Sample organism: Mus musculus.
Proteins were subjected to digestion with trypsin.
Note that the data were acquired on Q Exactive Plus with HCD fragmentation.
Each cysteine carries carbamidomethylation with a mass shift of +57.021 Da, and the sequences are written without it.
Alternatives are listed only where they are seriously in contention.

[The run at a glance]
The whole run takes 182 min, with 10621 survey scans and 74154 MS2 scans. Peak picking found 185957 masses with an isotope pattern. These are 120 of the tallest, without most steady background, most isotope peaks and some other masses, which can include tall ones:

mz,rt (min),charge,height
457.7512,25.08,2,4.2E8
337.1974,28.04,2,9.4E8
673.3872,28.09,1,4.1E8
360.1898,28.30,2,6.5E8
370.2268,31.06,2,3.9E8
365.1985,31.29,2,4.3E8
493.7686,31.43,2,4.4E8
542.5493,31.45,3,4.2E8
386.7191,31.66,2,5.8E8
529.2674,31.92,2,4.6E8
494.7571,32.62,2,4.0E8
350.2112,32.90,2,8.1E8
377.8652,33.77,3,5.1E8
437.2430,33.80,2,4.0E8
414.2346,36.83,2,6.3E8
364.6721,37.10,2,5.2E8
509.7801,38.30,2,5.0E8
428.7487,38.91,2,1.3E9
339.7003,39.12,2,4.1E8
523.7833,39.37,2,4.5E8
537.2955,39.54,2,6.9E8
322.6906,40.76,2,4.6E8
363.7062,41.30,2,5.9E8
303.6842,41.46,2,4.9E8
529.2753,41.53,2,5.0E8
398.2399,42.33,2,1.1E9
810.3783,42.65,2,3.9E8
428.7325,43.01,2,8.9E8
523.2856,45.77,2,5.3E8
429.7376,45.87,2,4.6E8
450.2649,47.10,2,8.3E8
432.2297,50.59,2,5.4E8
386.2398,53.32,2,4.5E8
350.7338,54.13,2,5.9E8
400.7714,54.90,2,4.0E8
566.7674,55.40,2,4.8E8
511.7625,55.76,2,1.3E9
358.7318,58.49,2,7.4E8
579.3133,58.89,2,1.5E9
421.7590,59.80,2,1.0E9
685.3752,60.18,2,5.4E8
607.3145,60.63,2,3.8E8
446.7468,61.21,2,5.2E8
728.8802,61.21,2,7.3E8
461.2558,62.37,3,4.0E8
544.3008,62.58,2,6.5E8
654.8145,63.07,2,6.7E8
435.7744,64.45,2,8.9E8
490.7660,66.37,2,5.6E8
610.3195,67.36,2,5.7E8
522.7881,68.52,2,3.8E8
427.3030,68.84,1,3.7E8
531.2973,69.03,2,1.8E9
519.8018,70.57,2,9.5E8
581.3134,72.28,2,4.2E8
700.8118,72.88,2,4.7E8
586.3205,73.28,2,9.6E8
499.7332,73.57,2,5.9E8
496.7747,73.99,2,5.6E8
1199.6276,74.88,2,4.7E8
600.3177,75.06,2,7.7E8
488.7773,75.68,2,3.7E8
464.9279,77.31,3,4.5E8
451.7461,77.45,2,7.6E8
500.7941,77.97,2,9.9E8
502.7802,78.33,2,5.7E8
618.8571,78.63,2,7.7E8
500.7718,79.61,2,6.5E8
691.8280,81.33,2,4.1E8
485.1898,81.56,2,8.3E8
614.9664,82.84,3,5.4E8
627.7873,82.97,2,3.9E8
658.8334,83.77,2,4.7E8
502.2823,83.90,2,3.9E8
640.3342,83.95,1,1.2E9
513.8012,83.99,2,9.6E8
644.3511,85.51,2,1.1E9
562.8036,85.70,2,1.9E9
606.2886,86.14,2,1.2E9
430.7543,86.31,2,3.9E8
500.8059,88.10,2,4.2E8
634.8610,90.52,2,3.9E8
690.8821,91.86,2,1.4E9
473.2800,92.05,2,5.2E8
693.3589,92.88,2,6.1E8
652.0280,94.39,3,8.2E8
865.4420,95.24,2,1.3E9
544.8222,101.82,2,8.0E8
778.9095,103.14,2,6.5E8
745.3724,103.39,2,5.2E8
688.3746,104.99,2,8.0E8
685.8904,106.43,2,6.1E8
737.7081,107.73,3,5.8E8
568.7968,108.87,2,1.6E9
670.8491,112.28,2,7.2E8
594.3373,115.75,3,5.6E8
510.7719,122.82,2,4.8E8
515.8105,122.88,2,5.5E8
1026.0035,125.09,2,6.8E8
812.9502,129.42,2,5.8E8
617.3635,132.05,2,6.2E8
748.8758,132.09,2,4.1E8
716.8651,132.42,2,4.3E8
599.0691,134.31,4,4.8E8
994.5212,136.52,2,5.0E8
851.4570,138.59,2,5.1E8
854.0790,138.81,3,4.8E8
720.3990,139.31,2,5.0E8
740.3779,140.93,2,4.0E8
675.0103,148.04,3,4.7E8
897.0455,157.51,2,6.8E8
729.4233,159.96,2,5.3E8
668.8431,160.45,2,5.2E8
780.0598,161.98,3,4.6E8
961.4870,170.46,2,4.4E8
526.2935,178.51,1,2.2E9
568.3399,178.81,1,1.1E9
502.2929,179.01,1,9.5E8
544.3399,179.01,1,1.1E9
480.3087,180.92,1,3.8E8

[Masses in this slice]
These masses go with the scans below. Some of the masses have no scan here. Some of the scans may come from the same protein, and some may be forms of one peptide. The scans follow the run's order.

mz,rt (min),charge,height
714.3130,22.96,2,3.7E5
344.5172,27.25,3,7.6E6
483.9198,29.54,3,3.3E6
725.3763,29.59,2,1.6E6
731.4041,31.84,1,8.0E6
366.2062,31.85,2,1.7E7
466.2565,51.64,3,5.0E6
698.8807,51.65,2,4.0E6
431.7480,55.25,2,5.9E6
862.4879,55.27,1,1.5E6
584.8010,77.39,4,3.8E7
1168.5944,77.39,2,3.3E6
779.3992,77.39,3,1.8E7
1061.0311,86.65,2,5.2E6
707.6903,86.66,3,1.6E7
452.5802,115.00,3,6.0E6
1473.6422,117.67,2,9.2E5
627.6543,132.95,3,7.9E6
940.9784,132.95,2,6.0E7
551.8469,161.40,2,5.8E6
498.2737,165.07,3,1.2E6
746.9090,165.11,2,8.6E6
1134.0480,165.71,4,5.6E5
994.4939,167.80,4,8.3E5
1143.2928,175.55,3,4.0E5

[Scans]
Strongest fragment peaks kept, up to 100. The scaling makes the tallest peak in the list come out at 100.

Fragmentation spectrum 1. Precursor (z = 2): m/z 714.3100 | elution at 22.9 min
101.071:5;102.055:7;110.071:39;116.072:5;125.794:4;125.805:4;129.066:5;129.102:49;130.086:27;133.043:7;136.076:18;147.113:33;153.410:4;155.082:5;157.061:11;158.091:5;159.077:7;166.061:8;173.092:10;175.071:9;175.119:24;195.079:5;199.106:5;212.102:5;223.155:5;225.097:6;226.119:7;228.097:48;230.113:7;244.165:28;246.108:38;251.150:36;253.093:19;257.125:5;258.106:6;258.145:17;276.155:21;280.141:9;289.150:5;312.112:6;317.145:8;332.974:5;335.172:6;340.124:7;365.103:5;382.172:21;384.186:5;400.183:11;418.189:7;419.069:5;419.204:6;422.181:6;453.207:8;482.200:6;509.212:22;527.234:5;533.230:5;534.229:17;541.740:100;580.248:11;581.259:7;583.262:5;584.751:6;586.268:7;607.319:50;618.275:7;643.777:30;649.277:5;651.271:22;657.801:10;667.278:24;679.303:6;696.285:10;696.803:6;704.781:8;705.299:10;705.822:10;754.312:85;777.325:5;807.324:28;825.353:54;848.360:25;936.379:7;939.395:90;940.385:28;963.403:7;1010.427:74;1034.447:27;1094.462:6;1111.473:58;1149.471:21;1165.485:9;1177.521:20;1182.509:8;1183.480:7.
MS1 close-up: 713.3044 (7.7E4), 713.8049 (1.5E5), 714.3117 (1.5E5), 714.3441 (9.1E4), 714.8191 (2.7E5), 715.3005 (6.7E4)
Fragment ions: 175.119: y1 +R, 422.181: y3 +CS, 509.212: y4 +S, 580.248: y5 +A, 667.278: y6 +S, 754.312: y7 +S, 825.353: y8 +A, 939.395: y9 +N, 1010.427: y10 +A, 1111.473: y11 +T, 1182.509: y12 +A, 175.071: b2 +SS, 246.108: b3 +A, 317.145: b4 +A, 418.189: b5 +T, 848.360: b10, 158.091: y1-NH3, 649.277: y6-H2O, 1094.462: y11-NH3, 1165.485: y12-NH3, 618.275: y13-H2O^2, 157.061: b2-H2O, 228.097: b3-H2O, 400.183: b5-H2O, 289.150: a4, 705.299: p-H2O^2, 155.082: AT-H2O internal, 159.077: SA internal, 173.092: AT internal, 212.102: SAA-H2O internal, 230.113: SAA internal, 257.125: ANA internal, 133.043: immonium C(cam)
Peptide call: SSAATANASSASCSR - 99%

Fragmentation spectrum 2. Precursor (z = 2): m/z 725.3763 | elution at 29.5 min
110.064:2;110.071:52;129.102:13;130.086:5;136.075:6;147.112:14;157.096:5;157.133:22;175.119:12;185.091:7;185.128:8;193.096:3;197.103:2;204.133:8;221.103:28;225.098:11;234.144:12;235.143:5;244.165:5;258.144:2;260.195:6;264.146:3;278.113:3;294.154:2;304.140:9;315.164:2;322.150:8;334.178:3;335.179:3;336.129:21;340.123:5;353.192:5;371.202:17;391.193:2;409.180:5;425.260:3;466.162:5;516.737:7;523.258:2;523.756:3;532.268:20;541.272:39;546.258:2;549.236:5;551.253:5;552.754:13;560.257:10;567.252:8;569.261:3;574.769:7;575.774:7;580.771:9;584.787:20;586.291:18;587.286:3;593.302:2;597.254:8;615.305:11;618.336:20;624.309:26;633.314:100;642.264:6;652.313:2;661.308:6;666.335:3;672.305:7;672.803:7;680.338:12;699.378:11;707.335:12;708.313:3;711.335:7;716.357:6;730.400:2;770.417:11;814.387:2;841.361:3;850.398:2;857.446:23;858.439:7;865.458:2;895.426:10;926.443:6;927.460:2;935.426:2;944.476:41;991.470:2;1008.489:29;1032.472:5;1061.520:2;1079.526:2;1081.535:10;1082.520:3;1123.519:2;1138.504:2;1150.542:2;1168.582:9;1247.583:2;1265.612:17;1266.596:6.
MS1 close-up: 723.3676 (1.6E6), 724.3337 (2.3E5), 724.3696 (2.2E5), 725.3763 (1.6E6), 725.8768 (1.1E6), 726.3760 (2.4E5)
Fragment ions: 147.112: y1 +K, 234.144: y2 +S, 371.202: y3 +H, 586.291: y5 +SQ, 699.378: y6 +I, 770.417: y7 +A, 857.446: y8 +S, 944.476: y9 +S, 1081.535: y10 +H, 541.272: y10^2, 584.787: y11^2 +S, 1265.612: y12 +P, 633.314: y12^2, 185.128: b2 +AL, 593.302: b6, 680.338: b7 +S, 652.313: b13^2, 129.102: y1-H2O, 130.086: y1-NH3, 353.192: y3-H2O, 569.261: y5-NH3, 927.460: y9-NH3, 532.268: y10-H2O^2, 624.309: y12-H2O^2, 157.133: a2, 157.096: PS-CO internal, 185.091: PS internal, 197.103: SH-CO internal, 225.098: SH internal, 304.140: PSH-H2O internal, 322.150: PSH internal, 409.180: PSHS internal, 567.252: PSHSSA internal, 110.071: immonium H
Peptide call: ALPSHSSAISQHSK - 99%

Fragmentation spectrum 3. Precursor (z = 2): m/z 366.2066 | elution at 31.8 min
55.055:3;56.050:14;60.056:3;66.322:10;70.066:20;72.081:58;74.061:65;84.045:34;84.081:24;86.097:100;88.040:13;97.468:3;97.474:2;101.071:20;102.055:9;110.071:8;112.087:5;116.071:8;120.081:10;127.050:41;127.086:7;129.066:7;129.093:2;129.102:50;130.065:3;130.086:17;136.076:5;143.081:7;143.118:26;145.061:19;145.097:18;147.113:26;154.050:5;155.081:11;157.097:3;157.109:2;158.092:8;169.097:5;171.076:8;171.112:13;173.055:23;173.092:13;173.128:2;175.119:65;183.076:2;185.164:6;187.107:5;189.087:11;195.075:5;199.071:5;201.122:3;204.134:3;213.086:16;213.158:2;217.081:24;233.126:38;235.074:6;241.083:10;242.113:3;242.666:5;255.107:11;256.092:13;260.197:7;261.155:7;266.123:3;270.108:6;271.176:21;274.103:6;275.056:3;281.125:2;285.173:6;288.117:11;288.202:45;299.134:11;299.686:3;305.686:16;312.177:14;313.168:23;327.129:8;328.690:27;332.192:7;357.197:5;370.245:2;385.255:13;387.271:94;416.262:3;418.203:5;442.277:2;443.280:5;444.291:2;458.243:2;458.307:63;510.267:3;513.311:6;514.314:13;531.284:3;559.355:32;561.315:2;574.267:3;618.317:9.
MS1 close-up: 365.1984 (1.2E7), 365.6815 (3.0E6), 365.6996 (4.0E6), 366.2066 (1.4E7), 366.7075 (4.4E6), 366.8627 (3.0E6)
Fragment ions: 175.119: y1 +R, 288.202: y2 +L, 387.271: y3 +V, 458.307: y4 +A, 559.355: y5 +T, 173.055: b2 +GD, 274.103: b3 +T, 157.109: y1-H2O, 158.092: y1-NH3, 271.176: y2-NH3, 370.245: y3-NH3, 328.690: y6-H2O^2, 256.092: b3-H2O, 327.129: b4-H2O, 145.061: a2, 357.197: p-H2O^2, 143.118: AV-CO internal, 145.097: TA-CO internal, 155.081: TA-H2O internal, 171.112: AV internal, 173.092: TA internal, 185.164: VL-CO internal, 189.087: DT-CO internal, 199.071: DT-H2O internal, 213.158: VL internal, 217.081: DT internal, 270.108: DTA-H2O internal, 288.117: DTA internal, 72.081: immonium V, 74.061: immonium T, 86.097: immonium L/I, 88.040: immonium D, 112.087: immonium R-NH3
Peptide call: GDTAVLR - 95%

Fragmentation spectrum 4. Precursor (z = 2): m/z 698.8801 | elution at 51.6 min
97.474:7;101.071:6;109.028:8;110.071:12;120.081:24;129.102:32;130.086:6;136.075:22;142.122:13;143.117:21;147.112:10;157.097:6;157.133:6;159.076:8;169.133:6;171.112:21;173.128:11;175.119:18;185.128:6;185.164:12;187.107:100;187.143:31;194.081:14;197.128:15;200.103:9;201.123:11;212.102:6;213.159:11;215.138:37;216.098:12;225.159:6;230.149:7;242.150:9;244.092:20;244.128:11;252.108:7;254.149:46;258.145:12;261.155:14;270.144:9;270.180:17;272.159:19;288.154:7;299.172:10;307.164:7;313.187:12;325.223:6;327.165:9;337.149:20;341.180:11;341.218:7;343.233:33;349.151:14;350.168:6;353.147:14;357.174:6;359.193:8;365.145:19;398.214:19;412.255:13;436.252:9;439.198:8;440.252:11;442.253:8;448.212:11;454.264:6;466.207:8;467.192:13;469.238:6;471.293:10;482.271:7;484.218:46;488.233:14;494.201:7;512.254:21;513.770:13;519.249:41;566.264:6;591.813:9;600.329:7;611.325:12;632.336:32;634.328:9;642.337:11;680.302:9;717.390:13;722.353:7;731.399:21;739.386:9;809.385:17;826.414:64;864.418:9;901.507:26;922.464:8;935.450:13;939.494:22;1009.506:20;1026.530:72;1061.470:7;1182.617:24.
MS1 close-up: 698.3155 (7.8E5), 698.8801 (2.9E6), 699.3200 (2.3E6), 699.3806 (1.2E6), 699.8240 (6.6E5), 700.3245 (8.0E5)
Fragment ions: 147.112: y1 +K, 261.155: y2 +N, 398.214: y3 +H, 512.254: y4 +N, 611.325: y5 +V, 739.386: y6 +Q, 826.414: y7 +S, 939.494: y8 +I, 1026.530: y9 +S, 513.770: y9^2, 1182.617: y11 +GV, 591.813: y11^2, 642.337: y12^2 +T, 215.138: b2 +LT, 272.159: b3 +G, 129.102: y1-H2O, 130.086: y1-NH3, 244.128: y2-NH3, 722.353: y6-NH3, 809.385: y7-NH3, 922.464: y8-NH3, 1009.506: y9-NH3, 197.128: b2-H2O, 254.149: b3-H2O, 440.252: b5-H2O, 187.143: a2, 258.145: TGV internal, 270.144: SIS-H2O internal, 288.154: SIS internal, 101.071: immonium Q, 110.071: immonium H
Peptide call: LTGVSISQVNHNK - 99%

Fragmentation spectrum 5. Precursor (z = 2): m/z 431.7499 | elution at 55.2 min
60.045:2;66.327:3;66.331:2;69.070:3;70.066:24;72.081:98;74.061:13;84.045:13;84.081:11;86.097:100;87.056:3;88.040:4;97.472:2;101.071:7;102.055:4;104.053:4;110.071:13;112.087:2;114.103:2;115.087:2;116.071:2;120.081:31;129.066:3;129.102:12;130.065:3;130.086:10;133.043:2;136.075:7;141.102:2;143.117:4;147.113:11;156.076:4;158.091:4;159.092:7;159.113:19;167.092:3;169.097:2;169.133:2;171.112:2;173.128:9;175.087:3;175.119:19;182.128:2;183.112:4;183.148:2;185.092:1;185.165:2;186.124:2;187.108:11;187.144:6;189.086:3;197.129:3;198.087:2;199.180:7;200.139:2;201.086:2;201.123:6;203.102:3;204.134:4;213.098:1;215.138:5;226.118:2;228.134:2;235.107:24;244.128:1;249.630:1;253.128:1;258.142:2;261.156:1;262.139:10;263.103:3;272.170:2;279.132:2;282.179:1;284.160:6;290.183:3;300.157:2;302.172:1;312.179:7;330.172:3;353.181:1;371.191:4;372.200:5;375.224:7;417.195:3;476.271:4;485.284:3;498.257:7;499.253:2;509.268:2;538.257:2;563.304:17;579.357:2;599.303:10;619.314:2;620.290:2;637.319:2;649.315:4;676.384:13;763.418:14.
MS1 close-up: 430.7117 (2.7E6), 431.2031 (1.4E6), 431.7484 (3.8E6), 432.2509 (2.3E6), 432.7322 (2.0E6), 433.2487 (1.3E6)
Fragment ions: 147.113: y1 +K, 262.139: y2 +N(deam), 375.224: y3 +L, 476.271: y4 +T, 563.304: y5 +S, 676.384: y6 +I, 763.418: y7 +S, 187.108: b2 +VS, 129.102: y1-H2O, 130.086: y1-NH3, 244.128: y2-H2O, 169.097: b2-H2O, 282.179: b3-H2O, 159.113: a2, 173.128: SI-CO internal, 183.112: SI-H2O internal, 187.144: TL-CO internal, 189.086: ST internal, 197.129: TL-H2O internal, 201.123: SI internal, 215.138: TL internal, 284.160: IST-H2O internal, 302.172: IST internal, 417.195: STLN(deam) internal, 60.045: immonium S, 72.081: immonium V, 74.061: immonium T, 84.081: immonium K-NH3, 86.097: immonium L/I
Peptide call: VSISTLN(deam)K - 98%

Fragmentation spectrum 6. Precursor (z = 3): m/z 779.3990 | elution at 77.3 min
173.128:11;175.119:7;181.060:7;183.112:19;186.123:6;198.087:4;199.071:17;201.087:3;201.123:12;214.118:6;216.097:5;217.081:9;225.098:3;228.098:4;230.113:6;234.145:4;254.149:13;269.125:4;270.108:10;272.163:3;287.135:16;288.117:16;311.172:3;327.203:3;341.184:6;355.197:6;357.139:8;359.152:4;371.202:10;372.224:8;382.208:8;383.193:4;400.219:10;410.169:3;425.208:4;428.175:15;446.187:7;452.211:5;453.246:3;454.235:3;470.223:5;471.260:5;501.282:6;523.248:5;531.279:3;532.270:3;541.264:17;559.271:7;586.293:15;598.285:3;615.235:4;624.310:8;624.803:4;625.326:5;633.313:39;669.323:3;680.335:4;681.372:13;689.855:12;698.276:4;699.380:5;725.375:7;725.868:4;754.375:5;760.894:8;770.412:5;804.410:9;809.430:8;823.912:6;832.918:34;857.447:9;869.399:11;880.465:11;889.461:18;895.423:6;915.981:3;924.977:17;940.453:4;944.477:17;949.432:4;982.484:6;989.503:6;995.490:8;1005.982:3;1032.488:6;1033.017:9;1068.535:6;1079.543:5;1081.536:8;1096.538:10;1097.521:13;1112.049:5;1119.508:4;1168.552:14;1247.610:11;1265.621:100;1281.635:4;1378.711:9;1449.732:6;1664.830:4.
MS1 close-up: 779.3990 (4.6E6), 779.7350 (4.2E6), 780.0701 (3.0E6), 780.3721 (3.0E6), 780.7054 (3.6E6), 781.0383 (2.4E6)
Relative to scan 2, the neutral mass is about 886.44 Da heavier. The peaks in common include scan 2's y5, y6, y7, y8, y9, y10, y12 and y12^2.
Fragment ions: 234.145: y2 +SK, 371.202: y3 +H, 586.293: y5 +SQ, 699.380: y6 +I, 770.412: y7 +A, 857.447: y8 +S, 944.477: y9 +S, 1081.536: y10 +H, 1265.621: y12 +PS, 633.313: y12^2, 1378.711: y13 +L, 689.855: y13^2, 1449.732: y14 +A, 725.375: y14^2, 760.894: y15^2 +A, 804.410: y16^2 +S, 1664.830: y17 +G, 832.918: y17^2, 889.461: y18^2 +L, 924.977: y19^2 +A, 989.503: y20^2 +E, 1033.017: y21^2 +S, 1068.535: y22^2 +A, 1112.049: y23^2 +S, 201.123: b2 +LS, 272.163: b3 +A, 559.271: b6 +SEA, 681.372: y6-H2O, 532.270: y10-H2O^2, 1247.610: y12-H2O, 624.310: y12-H2O^2, 624.803: y12-NH3^2, 823.912: y17-H2O^2, 880.465: y18-H2O^2, 915.981: y19-H2O^2, 183.112: b2-H2O, 254.149: b3-H2O, 341.184: b4-H2O, 470.223: b5-H2O, 173.128: a2, 531.279: a6, 198.087: SQ-H2O internal, 199.071: SE-H2O internal, 201.087: EA internal, 216.097: SQ internal, 217.081: SE internal, 225.098: SH internal, 230.113: SAA internal, 270.108: ASE-H2O internal, 287.135: GSAA internal, 288.117: ASE internal, 400.219: AISQ internal
Peptide call: LSASEALGSAALPSHSSAISQHSK - 99%

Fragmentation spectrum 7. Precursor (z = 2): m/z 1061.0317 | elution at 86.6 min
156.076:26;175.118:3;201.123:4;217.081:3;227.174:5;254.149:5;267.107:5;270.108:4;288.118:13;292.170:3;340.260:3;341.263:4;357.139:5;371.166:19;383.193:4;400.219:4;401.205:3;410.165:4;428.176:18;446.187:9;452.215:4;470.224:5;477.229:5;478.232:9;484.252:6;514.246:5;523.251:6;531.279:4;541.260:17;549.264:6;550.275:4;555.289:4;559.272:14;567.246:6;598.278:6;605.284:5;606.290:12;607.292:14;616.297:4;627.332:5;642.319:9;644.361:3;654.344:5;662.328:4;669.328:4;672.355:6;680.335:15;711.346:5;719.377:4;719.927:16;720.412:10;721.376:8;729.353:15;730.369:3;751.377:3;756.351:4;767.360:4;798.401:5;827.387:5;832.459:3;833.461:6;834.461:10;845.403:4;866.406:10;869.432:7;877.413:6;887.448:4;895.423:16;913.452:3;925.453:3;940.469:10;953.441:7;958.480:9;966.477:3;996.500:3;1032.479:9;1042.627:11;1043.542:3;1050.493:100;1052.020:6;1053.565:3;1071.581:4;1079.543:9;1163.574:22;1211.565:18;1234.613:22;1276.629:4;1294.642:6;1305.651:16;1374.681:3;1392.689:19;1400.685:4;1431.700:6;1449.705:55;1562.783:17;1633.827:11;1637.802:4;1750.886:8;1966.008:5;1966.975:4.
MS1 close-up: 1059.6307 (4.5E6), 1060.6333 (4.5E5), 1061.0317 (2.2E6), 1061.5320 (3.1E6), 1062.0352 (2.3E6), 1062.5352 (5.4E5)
Against scan 6, the neutral mass is about 215.13 Da lighter. The peaks in common include scan 6's b2 and b6. Shifted by that mass: that scan's y3 to 156.076 (y1 here), y5 to 371.166 (y3 here), y6 to 484.252 (y4 here), y7 to 555.289 (y5 here), y8 to 642.319 (y6 here).
Fragment ions: 156.076: y1 +H, 371.166: y3 +SQ, 484.252: y4 +I, 555.289: y5 +A, 642.319: y6 +S, 729.353: y7 +S, 866.406: y8 +H, 953.441: y9 +S, 1050.493: y10 +P, 1163.574: y11 +L, 1234.613: y12 +A, 1305.651: y13 +A, 1449.705: y15 +GS, 1562.783: y16 +L, 1633.827: y17 +A, 925.453: y19^2 +SE, 201.123: b2 +LS, 559.272: b6, 672.355: b7 +L, 887.448: b10 +GSA, 958.480: b11 +A, 1637.802: b18, 1750.886: b19 +I, 267.107: y2-NH3, 711.346: y7-H2O, 1032.479: y10-H2O, 1431.700: y15-H2O, 254.149: b3-H2O, 470.224: b5-H2O, 541.260: b6-H2O, 654.344: b7-H2O, 798.401: b9-H2O, 869.432: b10-H2O, 940.469: b11-H2O, 1053.565: b12-H2O, 531.279: a6, 644.361: a7, 1052.020: p-H2O^2, 217.081: SE internal, 270.108: ASE-H2O internal, 288.118: ASE internal, 400.219: AISQ internal, 401.205: SEAL internal
Peptide call: LSASEALGSAALPSHSSAISQH - 98%

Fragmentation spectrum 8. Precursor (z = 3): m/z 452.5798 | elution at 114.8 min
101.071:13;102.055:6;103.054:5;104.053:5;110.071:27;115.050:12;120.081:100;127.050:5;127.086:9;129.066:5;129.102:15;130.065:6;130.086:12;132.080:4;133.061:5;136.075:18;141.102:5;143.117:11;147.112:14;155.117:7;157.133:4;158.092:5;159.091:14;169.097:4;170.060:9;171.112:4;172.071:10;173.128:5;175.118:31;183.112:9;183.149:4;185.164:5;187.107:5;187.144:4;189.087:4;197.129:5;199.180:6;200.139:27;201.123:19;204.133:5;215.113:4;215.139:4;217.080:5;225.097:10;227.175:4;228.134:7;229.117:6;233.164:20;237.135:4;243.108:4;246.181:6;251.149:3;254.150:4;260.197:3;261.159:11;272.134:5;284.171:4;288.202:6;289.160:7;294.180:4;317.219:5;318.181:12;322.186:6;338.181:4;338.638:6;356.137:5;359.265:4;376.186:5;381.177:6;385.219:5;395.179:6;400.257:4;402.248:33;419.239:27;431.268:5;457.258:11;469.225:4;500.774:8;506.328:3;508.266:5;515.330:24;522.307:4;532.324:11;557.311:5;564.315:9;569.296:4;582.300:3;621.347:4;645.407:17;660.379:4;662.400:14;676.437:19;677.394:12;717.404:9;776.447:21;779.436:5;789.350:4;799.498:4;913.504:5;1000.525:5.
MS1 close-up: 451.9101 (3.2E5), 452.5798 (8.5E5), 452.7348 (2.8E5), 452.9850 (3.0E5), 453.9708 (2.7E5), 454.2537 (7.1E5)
Fragment ions: 175.118: y1 +R, 322.186: y2 +F, 419.239: y3 +P, 532.324: y4 +L, 645.407: y5 +L, 776.447: y6 +M, 913.504: y7 +H, 457.258: y7^2, 500.774: y8^2 +S, 557.311: y9^2 +I, 621.347: y11^2 +GA, 115.050: b2 +GG, 172.071: b3 +G, 243.108: b4 +A, 158.092: y1-NH3, 225.097: b4-H2O, 338.181: b5-H2O, 582.300: b12-H2O^2, 215.113: a4, 356.137: SHM internal, 469.225: ISHM internal, 104.053: immonium M, 110.071: immonium H, 120.081: immonium F
Peptide call: GGGAISHMLLPFR - 99%

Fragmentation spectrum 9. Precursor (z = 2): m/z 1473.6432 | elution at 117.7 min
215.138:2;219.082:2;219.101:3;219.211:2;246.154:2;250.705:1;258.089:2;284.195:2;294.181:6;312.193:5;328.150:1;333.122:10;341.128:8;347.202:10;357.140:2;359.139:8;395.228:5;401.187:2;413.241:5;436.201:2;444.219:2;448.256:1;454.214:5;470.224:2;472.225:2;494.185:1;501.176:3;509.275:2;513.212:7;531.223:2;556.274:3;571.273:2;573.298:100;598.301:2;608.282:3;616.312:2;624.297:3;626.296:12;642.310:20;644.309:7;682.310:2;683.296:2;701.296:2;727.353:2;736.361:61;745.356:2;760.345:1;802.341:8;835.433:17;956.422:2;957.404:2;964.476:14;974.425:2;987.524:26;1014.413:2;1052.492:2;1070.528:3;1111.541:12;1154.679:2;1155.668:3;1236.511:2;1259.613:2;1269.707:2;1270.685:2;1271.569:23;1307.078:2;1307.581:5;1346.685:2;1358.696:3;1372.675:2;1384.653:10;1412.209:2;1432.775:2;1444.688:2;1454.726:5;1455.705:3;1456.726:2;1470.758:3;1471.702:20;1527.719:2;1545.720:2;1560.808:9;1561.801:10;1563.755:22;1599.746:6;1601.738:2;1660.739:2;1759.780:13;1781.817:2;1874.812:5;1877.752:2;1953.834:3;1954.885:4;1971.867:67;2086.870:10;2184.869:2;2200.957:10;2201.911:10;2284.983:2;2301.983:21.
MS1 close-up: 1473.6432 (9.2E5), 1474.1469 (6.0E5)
Fragment ions: 246.154: y2 +AR, 347.202: y3 +T, 573.298: y5 +PE, 736.361: y6 +Y, 835.433: y7 +V, 964.476: y8 +E, 1111.541: y9 +F, 1271.569: y10 +C, 1384.653: y11 +L, 1471.702: y12 +S, 1599.746: y13 +Q, 1759.780: y14 +C, 1874.812: y15 +D, 1971.867: y16 +P, 2086.870: y17 +D, 2200.957: y18 +N, 2301.983: y19 +T, 1307.078: y22^2 +PTI, 333.122: b3 +TAC, 531.223: b5 +PT, 644.309: b6 +I, 745.356: b7 +T, 974.425: b9 +ND, 556.274: y5-NH3, 1953.834: y16-H2O, 2284.983: y19-NH3, 513.212: b5-H2O, 626.296: b6-H2O, 727.353: b7-H2O, 956.422: b9-H2O, 957.404: b9-NH3, 616.312: a6, 215.138: TI internal, 258.089: CP internal, 294.181: PTI-H2O internal, 312.193: PTI internal, 328.150: PET internal, 341.128: CPT-H2O internal, 359.139: CPT internal, 413.241: PTIT internal, 472.225: CPTI internal, 501.176: PDCQ internal, 642.310: PTITND internal, 701.296: PDCQSL internal, 1307.581: y22^2 iso1
Peptide call: TACPTITNDPDCQSLCFEVYPETAR isolated at M+1 - 99%

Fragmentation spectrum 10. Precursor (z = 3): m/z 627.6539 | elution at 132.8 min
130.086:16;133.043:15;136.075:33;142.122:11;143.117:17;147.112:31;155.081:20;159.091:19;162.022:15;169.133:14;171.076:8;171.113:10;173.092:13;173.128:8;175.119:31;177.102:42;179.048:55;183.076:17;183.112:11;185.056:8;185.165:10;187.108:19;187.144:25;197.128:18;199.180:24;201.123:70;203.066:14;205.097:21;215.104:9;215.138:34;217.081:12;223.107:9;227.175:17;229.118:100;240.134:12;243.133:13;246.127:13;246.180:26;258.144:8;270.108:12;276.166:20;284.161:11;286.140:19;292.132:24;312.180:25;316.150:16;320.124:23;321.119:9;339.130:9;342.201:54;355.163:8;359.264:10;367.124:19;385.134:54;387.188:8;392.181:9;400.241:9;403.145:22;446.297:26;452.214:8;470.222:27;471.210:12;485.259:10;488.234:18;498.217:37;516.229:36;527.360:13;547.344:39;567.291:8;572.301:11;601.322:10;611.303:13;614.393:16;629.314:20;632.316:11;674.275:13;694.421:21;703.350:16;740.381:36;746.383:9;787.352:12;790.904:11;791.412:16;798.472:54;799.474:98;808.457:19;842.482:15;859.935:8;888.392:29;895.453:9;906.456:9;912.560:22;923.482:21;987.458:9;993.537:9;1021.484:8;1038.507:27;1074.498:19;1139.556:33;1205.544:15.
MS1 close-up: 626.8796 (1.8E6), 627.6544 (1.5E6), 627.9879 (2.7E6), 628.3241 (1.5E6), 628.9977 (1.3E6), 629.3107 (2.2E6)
Fragment ions: 147.112: y1 +K, 246.180: y2 +V, 359.264: y3 +I, 446.297: y4 +S, 547.344: y5 +T, 808.457: y7 +NF, 923.482: y8 +D, 1038.507: y9 +D, 1139.556: y10 +T, 403.145: b4, 516.229: b5 +I, 629.314: b6 +I, 130.086: y1-NH3, 215.138: y4-NH3^2, 906.456: y8-NH3, 1021.484: y9-NH3, 183.076: b2-H2O, 270.108: b3-H2O, 385.134: b4-H2O, 498.217: b5-H2O, 611.303: b6-H2O, 173.092: a2, 488.234: a5, 601.322: a6, 316.150: SDI internal, 342.201: DII internal, 387.188: ASDI internal
Peptide call: EASDIILTDDNFTSIVK - 99%

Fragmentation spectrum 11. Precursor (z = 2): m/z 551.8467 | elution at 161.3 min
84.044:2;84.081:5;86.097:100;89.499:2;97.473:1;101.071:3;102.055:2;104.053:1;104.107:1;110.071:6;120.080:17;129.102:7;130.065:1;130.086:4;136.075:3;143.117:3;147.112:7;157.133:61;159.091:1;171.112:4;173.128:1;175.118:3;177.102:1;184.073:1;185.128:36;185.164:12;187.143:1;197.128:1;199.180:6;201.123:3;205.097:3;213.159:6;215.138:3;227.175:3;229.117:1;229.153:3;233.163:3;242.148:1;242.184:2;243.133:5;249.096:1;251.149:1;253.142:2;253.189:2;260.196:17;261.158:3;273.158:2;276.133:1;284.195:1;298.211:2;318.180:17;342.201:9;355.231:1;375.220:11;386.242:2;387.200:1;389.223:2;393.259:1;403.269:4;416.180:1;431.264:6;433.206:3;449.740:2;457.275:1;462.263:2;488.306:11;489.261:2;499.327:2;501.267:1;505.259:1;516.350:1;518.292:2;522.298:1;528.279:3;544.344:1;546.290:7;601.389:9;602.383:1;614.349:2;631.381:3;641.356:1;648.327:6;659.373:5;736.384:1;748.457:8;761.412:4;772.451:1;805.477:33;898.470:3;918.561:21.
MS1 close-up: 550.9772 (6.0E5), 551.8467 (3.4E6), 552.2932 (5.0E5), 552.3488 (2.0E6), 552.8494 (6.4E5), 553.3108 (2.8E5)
Fragment ions: 147.112: y1 +K, 260.196: y2 +L, 375.220: y3 +D, 488.306: y4 +L, 601.389: y5 +L, 748.457: y6 +F, 805.477: y7 +G, 918.561: y8 +L, 185.128: b2 +AL, 298.211: b3 +L, 355.231: b4 +G, 129.102: y1-H2O, 130.086: y1-NH3, 242.184: y2-H2O, 157.133: a2, 143.117: LG-CO internal, 171.112: LG internal, 177.102: GF-CO internal, 199.180: LL-CO internal, 201.123: LD-CO internal, 205.097: GF internal, 227.175: LL internal, 229.117: LD internal, 233.163: FL-CO internal, 261.158: FL internal, 284.195: LLG internal, 318.180: LGF internal, 342.201: LLD internal, 431.264: LLGF internal, 84.081: immonium K-NH3, 86.097: immonium L/I, 120.080: immonium F
Peptide call: ALLGFLLDLK - 99%

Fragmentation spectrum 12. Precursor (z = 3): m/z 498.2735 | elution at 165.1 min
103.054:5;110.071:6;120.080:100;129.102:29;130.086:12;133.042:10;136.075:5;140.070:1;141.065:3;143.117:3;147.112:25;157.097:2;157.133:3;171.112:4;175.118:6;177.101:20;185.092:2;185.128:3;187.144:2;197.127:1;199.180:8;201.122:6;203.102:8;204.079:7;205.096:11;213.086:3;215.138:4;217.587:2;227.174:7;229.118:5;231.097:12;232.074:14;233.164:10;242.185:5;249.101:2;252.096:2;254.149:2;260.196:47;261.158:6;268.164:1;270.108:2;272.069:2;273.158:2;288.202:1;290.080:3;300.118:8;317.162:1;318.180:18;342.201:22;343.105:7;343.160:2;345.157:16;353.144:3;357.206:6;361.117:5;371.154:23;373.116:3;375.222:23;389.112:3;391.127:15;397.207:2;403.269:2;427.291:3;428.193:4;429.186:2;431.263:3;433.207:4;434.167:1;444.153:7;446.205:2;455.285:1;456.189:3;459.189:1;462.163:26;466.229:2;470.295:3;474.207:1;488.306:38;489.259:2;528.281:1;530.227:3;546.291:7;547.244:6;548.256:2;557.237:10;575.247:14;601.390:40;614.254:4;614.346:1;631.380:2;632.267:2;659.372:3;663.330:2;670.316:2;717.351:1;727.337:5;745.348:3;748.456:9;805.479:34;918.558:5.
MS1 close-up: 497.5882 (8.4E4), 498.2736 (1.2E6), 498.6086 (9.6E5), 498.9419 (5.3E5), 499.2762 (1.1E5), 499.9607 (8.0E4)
Compared with scan 11, the neutral mass is about 390.12 Da heavier. Shared peaks include that scan's y1, y2, y3, y4, y5, y6, y7 and y8. Shifted by that mass: scan 11's b2 to 575.247 (b5 here), b4 to 745.348 (b7 here).
Fragment ions: 147.112: y1 +K, 260.196: y2 +L, 375.222: y3 +D, 488.306: y4 +L, 601.390: y5 +L, 748.456: y6 +F, 805.479: y7 +G, 918.558: y8 +L, 231.097: b2 +TE, 391.127: b3 +C, 462.163: b4 +A, 575.247: b5 +L, 745.348: b7 +LG, 129.102: y1-H2O, 130.086: y1-NH3, 242.185: y2-H2O, 470.295: y4-H2O, 213.086: b2-H2O, 373.116: b3-H2O, 444.153: b4-H2O, 557.237: b5-H2O, 670.316: b6-H2O, 727.337: b7-H2O, 203.102: a2, 434.167: a4, 143.117: LG-CO internal, 157.133: AL-CO internal, 171.112: LG internal, 177.101: GF-CO internal, 185.128: AL internal, 199.180: LL-CO internal, 201.122: LD-CO internal, 204.079: CA-CO internal, 205.096: GF internal, 227.174: LL internal, 229.118: LD internal, 232.074: CA internal, 233.164: FL-CO internal, 261.158: FL internal, 272.069: EC-H2O internal, 290.080: EC internal, 318.180: LGF internal, 342.201: LLD internal, 343.105: ECA-H2O internal, 345.157: CAL internal, 361.117: ECA internal, 431.263: LLGF internal, 455.285: LLDL internal, 120.080: immonium F, 133.042: immonium C(cam)
Peptide call: TECALLGFLLDLK - 99%

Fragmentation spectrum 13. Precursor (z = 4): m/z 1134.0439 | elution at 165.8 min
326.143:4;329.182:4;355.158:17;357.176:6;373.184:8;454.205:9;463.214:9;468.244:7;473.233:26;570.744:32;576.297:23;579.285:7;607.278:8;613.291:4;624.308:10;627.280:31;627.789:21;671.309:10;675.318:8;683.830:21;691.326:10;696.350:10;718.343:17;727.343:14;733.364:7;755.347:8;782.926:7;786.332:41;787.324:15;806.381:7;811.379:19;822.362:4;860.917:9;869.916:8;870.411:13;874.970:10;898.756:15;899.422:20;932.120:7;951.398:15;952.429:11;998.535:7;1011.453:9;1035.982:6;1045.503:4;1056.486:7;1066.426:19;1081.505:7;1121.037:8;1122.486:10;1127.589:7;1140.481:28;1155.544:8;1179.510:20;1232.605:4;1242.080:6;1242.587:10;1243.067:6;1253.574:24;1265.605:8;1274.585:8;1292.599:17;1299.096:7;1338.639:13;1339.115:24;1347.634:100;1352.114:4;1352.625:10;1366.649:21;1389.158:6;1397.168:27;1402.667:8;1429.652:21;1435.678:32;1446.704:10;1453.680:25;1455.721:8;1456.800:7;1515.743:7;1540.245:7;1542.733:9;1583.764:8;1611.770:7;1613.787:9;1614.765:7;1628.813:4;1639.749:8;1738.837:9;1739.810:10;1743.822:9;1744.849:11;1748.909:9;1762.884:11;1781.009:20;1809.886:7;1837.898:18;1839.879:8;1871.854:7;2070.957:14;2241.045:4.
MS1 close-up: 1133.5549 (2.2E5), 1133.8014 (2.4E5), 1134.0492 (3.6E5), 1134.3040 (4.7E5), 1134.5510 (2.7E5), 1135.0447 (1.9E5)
Fragment ions: 463.214: y4, 576.297: y5 +L, 691.326: y6 +D, 822.362: y7 +M, 951.398: y8 +E, 1066.426: y9 +D, 1179.510: y10 +I, 1292.599: y11 +L, 1429.652: y12 +H, 1542.733: y13 +L, 1613.787: y14 +A, 1871.854: y16 +EE, 2070.957: y18 +AQ, 1035.982: y18^2, 2241.045: y20 +GI, 1121.037: y20^2, 1242.080: y22^2 +NQ, 1299.096: y23^2 +N, 1347.634: y24^2 +P, 898.756: y24^3, 1397.168: y25^2 +V, 1446.704: y26^2 +V, 671.309: b6, 786.332: b7 +D, 1011.453: b9 +PQ, 1140.481: b10 +E, 570.744: b10^2, 1253.574: b11 +L, 627.280: b11^2, 1366.649: b12 +L, 683.830: b12^2, 1453.680: b13 +S, 727.343: b13^2, 1639.749: b14 +W, 1738.837: b15 +V, 869.916: b15^2, 1837.898: b16 +V, 1274.585: y11-H2O, 1338.639: y24-H2O^2, 1339.115: y24-NH3^2, 1122.486: b10-H2O, 675.318: b12-NH3^2, 1435.678: b13-H2O, 718.343: b13-H2O^2, 811.379: b14-H2O^2, 860.917: b15-H2O^2, 1611.770: b29-NH3^2, 326.143: PNN internal, 355.158: PQE internal, 373.184: SWV internal, 454.205: PNNQ internal, 468.244: PQEL internal, 624.308: PNNQGI internal, 870.411: b15^2 iso1, 1242.587: y22^2 iso1
Peptide call: DNDGRLDPQELLSWVVPNNQGIAQEEALHLIDEMDLNSDK isolated at M+2 - 98%

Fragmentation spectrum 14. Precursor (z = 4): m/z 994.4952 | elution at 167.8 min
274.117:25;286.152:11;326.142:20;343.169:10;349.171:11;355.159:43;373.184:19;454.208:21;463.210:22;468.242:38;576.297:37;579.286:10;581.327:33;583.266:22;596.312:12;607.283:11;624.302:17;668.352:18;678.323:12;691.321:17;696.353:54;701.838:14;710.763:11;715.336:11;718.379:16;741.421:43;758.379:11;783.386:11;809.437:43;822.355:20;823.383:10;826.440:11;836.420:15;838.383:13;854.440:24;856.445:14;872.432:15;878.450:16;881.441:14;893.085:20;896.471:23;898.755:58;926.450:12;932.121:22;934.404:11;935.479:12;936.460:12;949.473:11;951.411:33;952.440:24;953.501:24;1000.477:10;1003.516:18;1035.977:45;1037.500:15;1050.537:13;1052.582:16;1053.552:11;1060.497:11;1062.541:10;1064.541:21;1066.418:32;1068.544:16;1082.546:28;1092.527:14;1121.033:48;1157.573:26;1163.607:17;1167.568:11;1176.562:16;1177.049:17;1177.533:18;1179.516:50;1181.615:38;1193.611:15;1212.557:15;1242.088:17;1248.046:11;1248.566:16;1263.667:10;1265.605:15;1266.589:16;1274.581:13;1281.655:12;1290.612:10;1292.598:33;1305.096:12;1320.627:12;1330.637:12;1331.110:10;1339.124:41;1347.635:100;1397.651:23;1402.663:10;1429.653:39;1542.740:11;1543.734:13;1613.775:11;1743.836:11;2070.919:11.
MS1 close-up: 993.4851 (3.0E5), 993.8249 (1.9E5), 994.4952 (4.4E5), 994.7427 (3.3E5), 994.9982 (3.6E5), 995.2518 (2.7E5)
Fragment ions: 349.171: y3 +SDK, 463.210: y4 +N, 576.297: y5 +L, 691.321: y6 +D, 822.355: y7 +M, 951.411: y8 +E, 1066.418: y9 +D, 1179.516: y10 +I, 1292.598: y11 +L, 1429.653: y12 +H, 715.336: y12^2, 1542.740: y13 +L, 1613.775: y14 +A, 1000.477: y17^2 +QEE, 1035.977: y18^2 +A, 1092.527: y19^2 +I, 1121.033: y20^2 +G, 1242.088: y22^2 +NQ, 1347.635: y24^2 +PN, 898.755: y24^3, 583.266: b5, 696.353: b6 +L, 809.437: b7 +L, 896.471: b8 +S, 1082.546: b9 +W, 1181.615: b10 +V, 1274.581: y11-H2O, 1176.562: y21-NH3^2, 1339.124: y24-NH3^2, 878.450: b8-H2O, 1064.541: b9-H2O, 1163.607: b10-H2O, 1263.667: b11-NH3, 274.117: SW internal, 286.152: WV internal, 326.142: PNN internal, 355.159: PQE internal, 373.184: SWV internal, 468.242: PQEL internal, 581.327: PQELL internal, 1543.734: y13 iso1
Peptide call: LDPQELLSWVVPNNQGIAQEEALHLIDEMDLNSDK isolated at M+1 - 98%

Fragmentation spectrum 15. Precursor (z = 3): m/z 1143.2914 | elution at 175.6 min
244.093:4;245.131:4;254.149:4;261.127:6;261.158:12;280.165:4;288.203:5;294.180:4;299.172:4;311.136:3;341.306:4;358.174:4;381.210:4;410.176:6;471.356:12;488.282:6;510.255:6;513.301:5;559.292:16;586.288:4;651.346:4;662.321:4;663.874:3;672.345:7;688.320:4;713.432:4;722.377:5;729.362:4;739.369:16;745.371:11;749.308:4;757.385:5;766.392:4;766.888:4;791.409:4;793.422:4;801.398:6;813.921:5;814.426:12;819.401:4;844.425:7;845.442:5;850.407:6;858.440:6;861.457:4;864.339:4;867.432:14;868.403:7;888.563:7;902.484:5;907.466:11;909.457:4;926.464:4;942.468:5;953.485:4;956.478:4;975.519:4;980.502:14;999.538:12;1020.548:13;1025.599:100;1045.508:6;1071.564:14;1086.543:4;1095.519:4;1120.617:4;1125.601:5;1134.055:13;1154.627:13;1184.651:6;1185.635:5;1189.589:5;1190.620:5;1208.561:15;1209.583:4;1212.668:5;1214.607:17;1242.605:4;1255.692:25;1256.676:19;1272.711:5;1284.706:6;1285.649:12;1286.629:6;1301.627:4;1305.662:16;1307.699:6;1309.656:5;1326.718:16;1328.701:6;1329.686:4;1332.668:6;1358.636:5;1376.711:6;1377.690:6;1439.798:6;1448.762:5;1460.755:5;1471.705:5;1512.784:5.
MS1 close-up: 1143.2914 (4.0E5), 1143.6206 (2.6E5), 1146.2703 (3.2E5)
Fragment ions: 288.203: y2 +LR, 1025.599: y9, 513.301: y9^2, 1154.627: y10 +E, 1255.692: y11 +T, 1326.718: y12 +A, 663.874: y12^2, 1439.798: y13 +L, 299.172: b3 +AVQ, 559.292: b5 +M(ox)L, 745.371: b6 +W, 844.425: b7 +V, 1071.564: b9 +NL, 1184.651: b10 +I, 713.432: y6-NH3
Peptide call: AVQM(ox)LWVNLIMDTLASLALATEPPTESLLLR isolated at M+2 - 90%

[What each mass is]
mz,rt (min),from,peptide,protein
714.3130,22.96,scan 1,SSAATANASSASCSR,Ckap4
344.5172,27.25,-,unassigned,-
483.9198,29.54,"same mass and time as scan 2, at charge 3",ALPSHSSAISQHSK,Kgd4
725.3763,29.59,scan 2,ALPSHSSAISQHSK,Kgd4
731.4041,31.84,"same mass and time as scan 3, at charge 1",GDTAVLR,Negr1
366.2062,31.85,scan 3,GDTAVLR,Negr1
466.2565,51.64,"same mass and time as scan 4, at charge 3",LTGVSISQVNHNK,Flot1
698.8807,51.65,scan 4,LTGVSISQVNHNK,Flot1
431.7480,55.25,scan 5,VSISTLN(deam)K,Negr1
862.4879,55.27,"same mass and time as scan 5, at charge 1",VSISTLN(deam)K,Negr1
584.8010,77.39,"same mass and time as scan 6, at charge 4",LSASEALGSAALPSHSSAISQHSK,Kgd4
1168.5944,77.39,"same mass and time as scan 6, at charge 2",LSASEALGSAALPSHSSAISQHSK,Kgd4
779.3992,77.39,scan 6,LSASEALGSAALPSHSSAISQHSK,Kgd4
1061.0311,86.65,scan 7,LSASEALGSAALPSHSSAISQH,Kgd4
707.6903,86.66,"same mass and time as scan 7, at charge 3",LSASEALGSAALPSHSSAISQH,Kgd4
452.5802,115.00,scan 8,GGGAISHMLLPFR,Sdr39u1
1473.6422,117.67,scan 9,TACPTITNDPDCQSLCFEVYPETAR isolated at M+1,Slc24a2 (or a close relative)
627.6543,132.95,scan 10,EASDIILTDDNFTSIVK,Atp2b1 (or a close relative)
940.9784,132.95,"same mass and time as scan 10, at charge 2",EASDIILTDDNFTSIVK,Atp2b1 (or a close relative)
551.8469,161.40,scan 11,ALLGFLLDLK,Atp2b1
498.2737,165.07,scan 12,TECALLGFLLDLK,Atp2b1
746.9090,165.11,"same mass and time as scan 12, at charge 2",TECALLGFLLDLK,Atp2b1
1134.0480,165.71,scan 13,DNDGRLDPQELLSWVVPNNQGIAQEEALHLIDEMDLNSDK isolated at M+2,Rcn2
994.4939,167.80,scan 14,LDPQELLSWVVPNNQGIAQEEALHLIDEMDLNSDK isolated at M+1,Rcn2
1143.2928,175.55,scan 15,AVQM(ox)LWVNLIMDTLASLALATEPPTESLLLR isolated at M+2,Atp2b1

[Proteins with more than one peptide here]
- Scans 2, 6 and 7: 3 peptides of Alpha-ketoglutarate dehydrogenase component 4 (Kgd4, Q9CQX8). These scans cover residues 33-56 of its 102 residues.
- Scans 3 and 5: 2 peptides of Neuronal growth regulator 1 (Negr1, Q80Z24). These scans cover residues 47-53 and 85-92 of its 348 residues.
- Scans 10, 11, 12 and 15: 4 peptides of Plasma membrane calcium-transporting ATPase 1 (Atp2b1, G5E829). These scans cover residues 545-557, 824-840 and 884-914 of its 1220 residues. 1 of the peptides could also come from a close relative.
- Scans 13 and 14: 2 peptides of Reticulocalbin-2 (Rcn2, Q8BP92). These scans cover residues 245-284 of its 320 residues.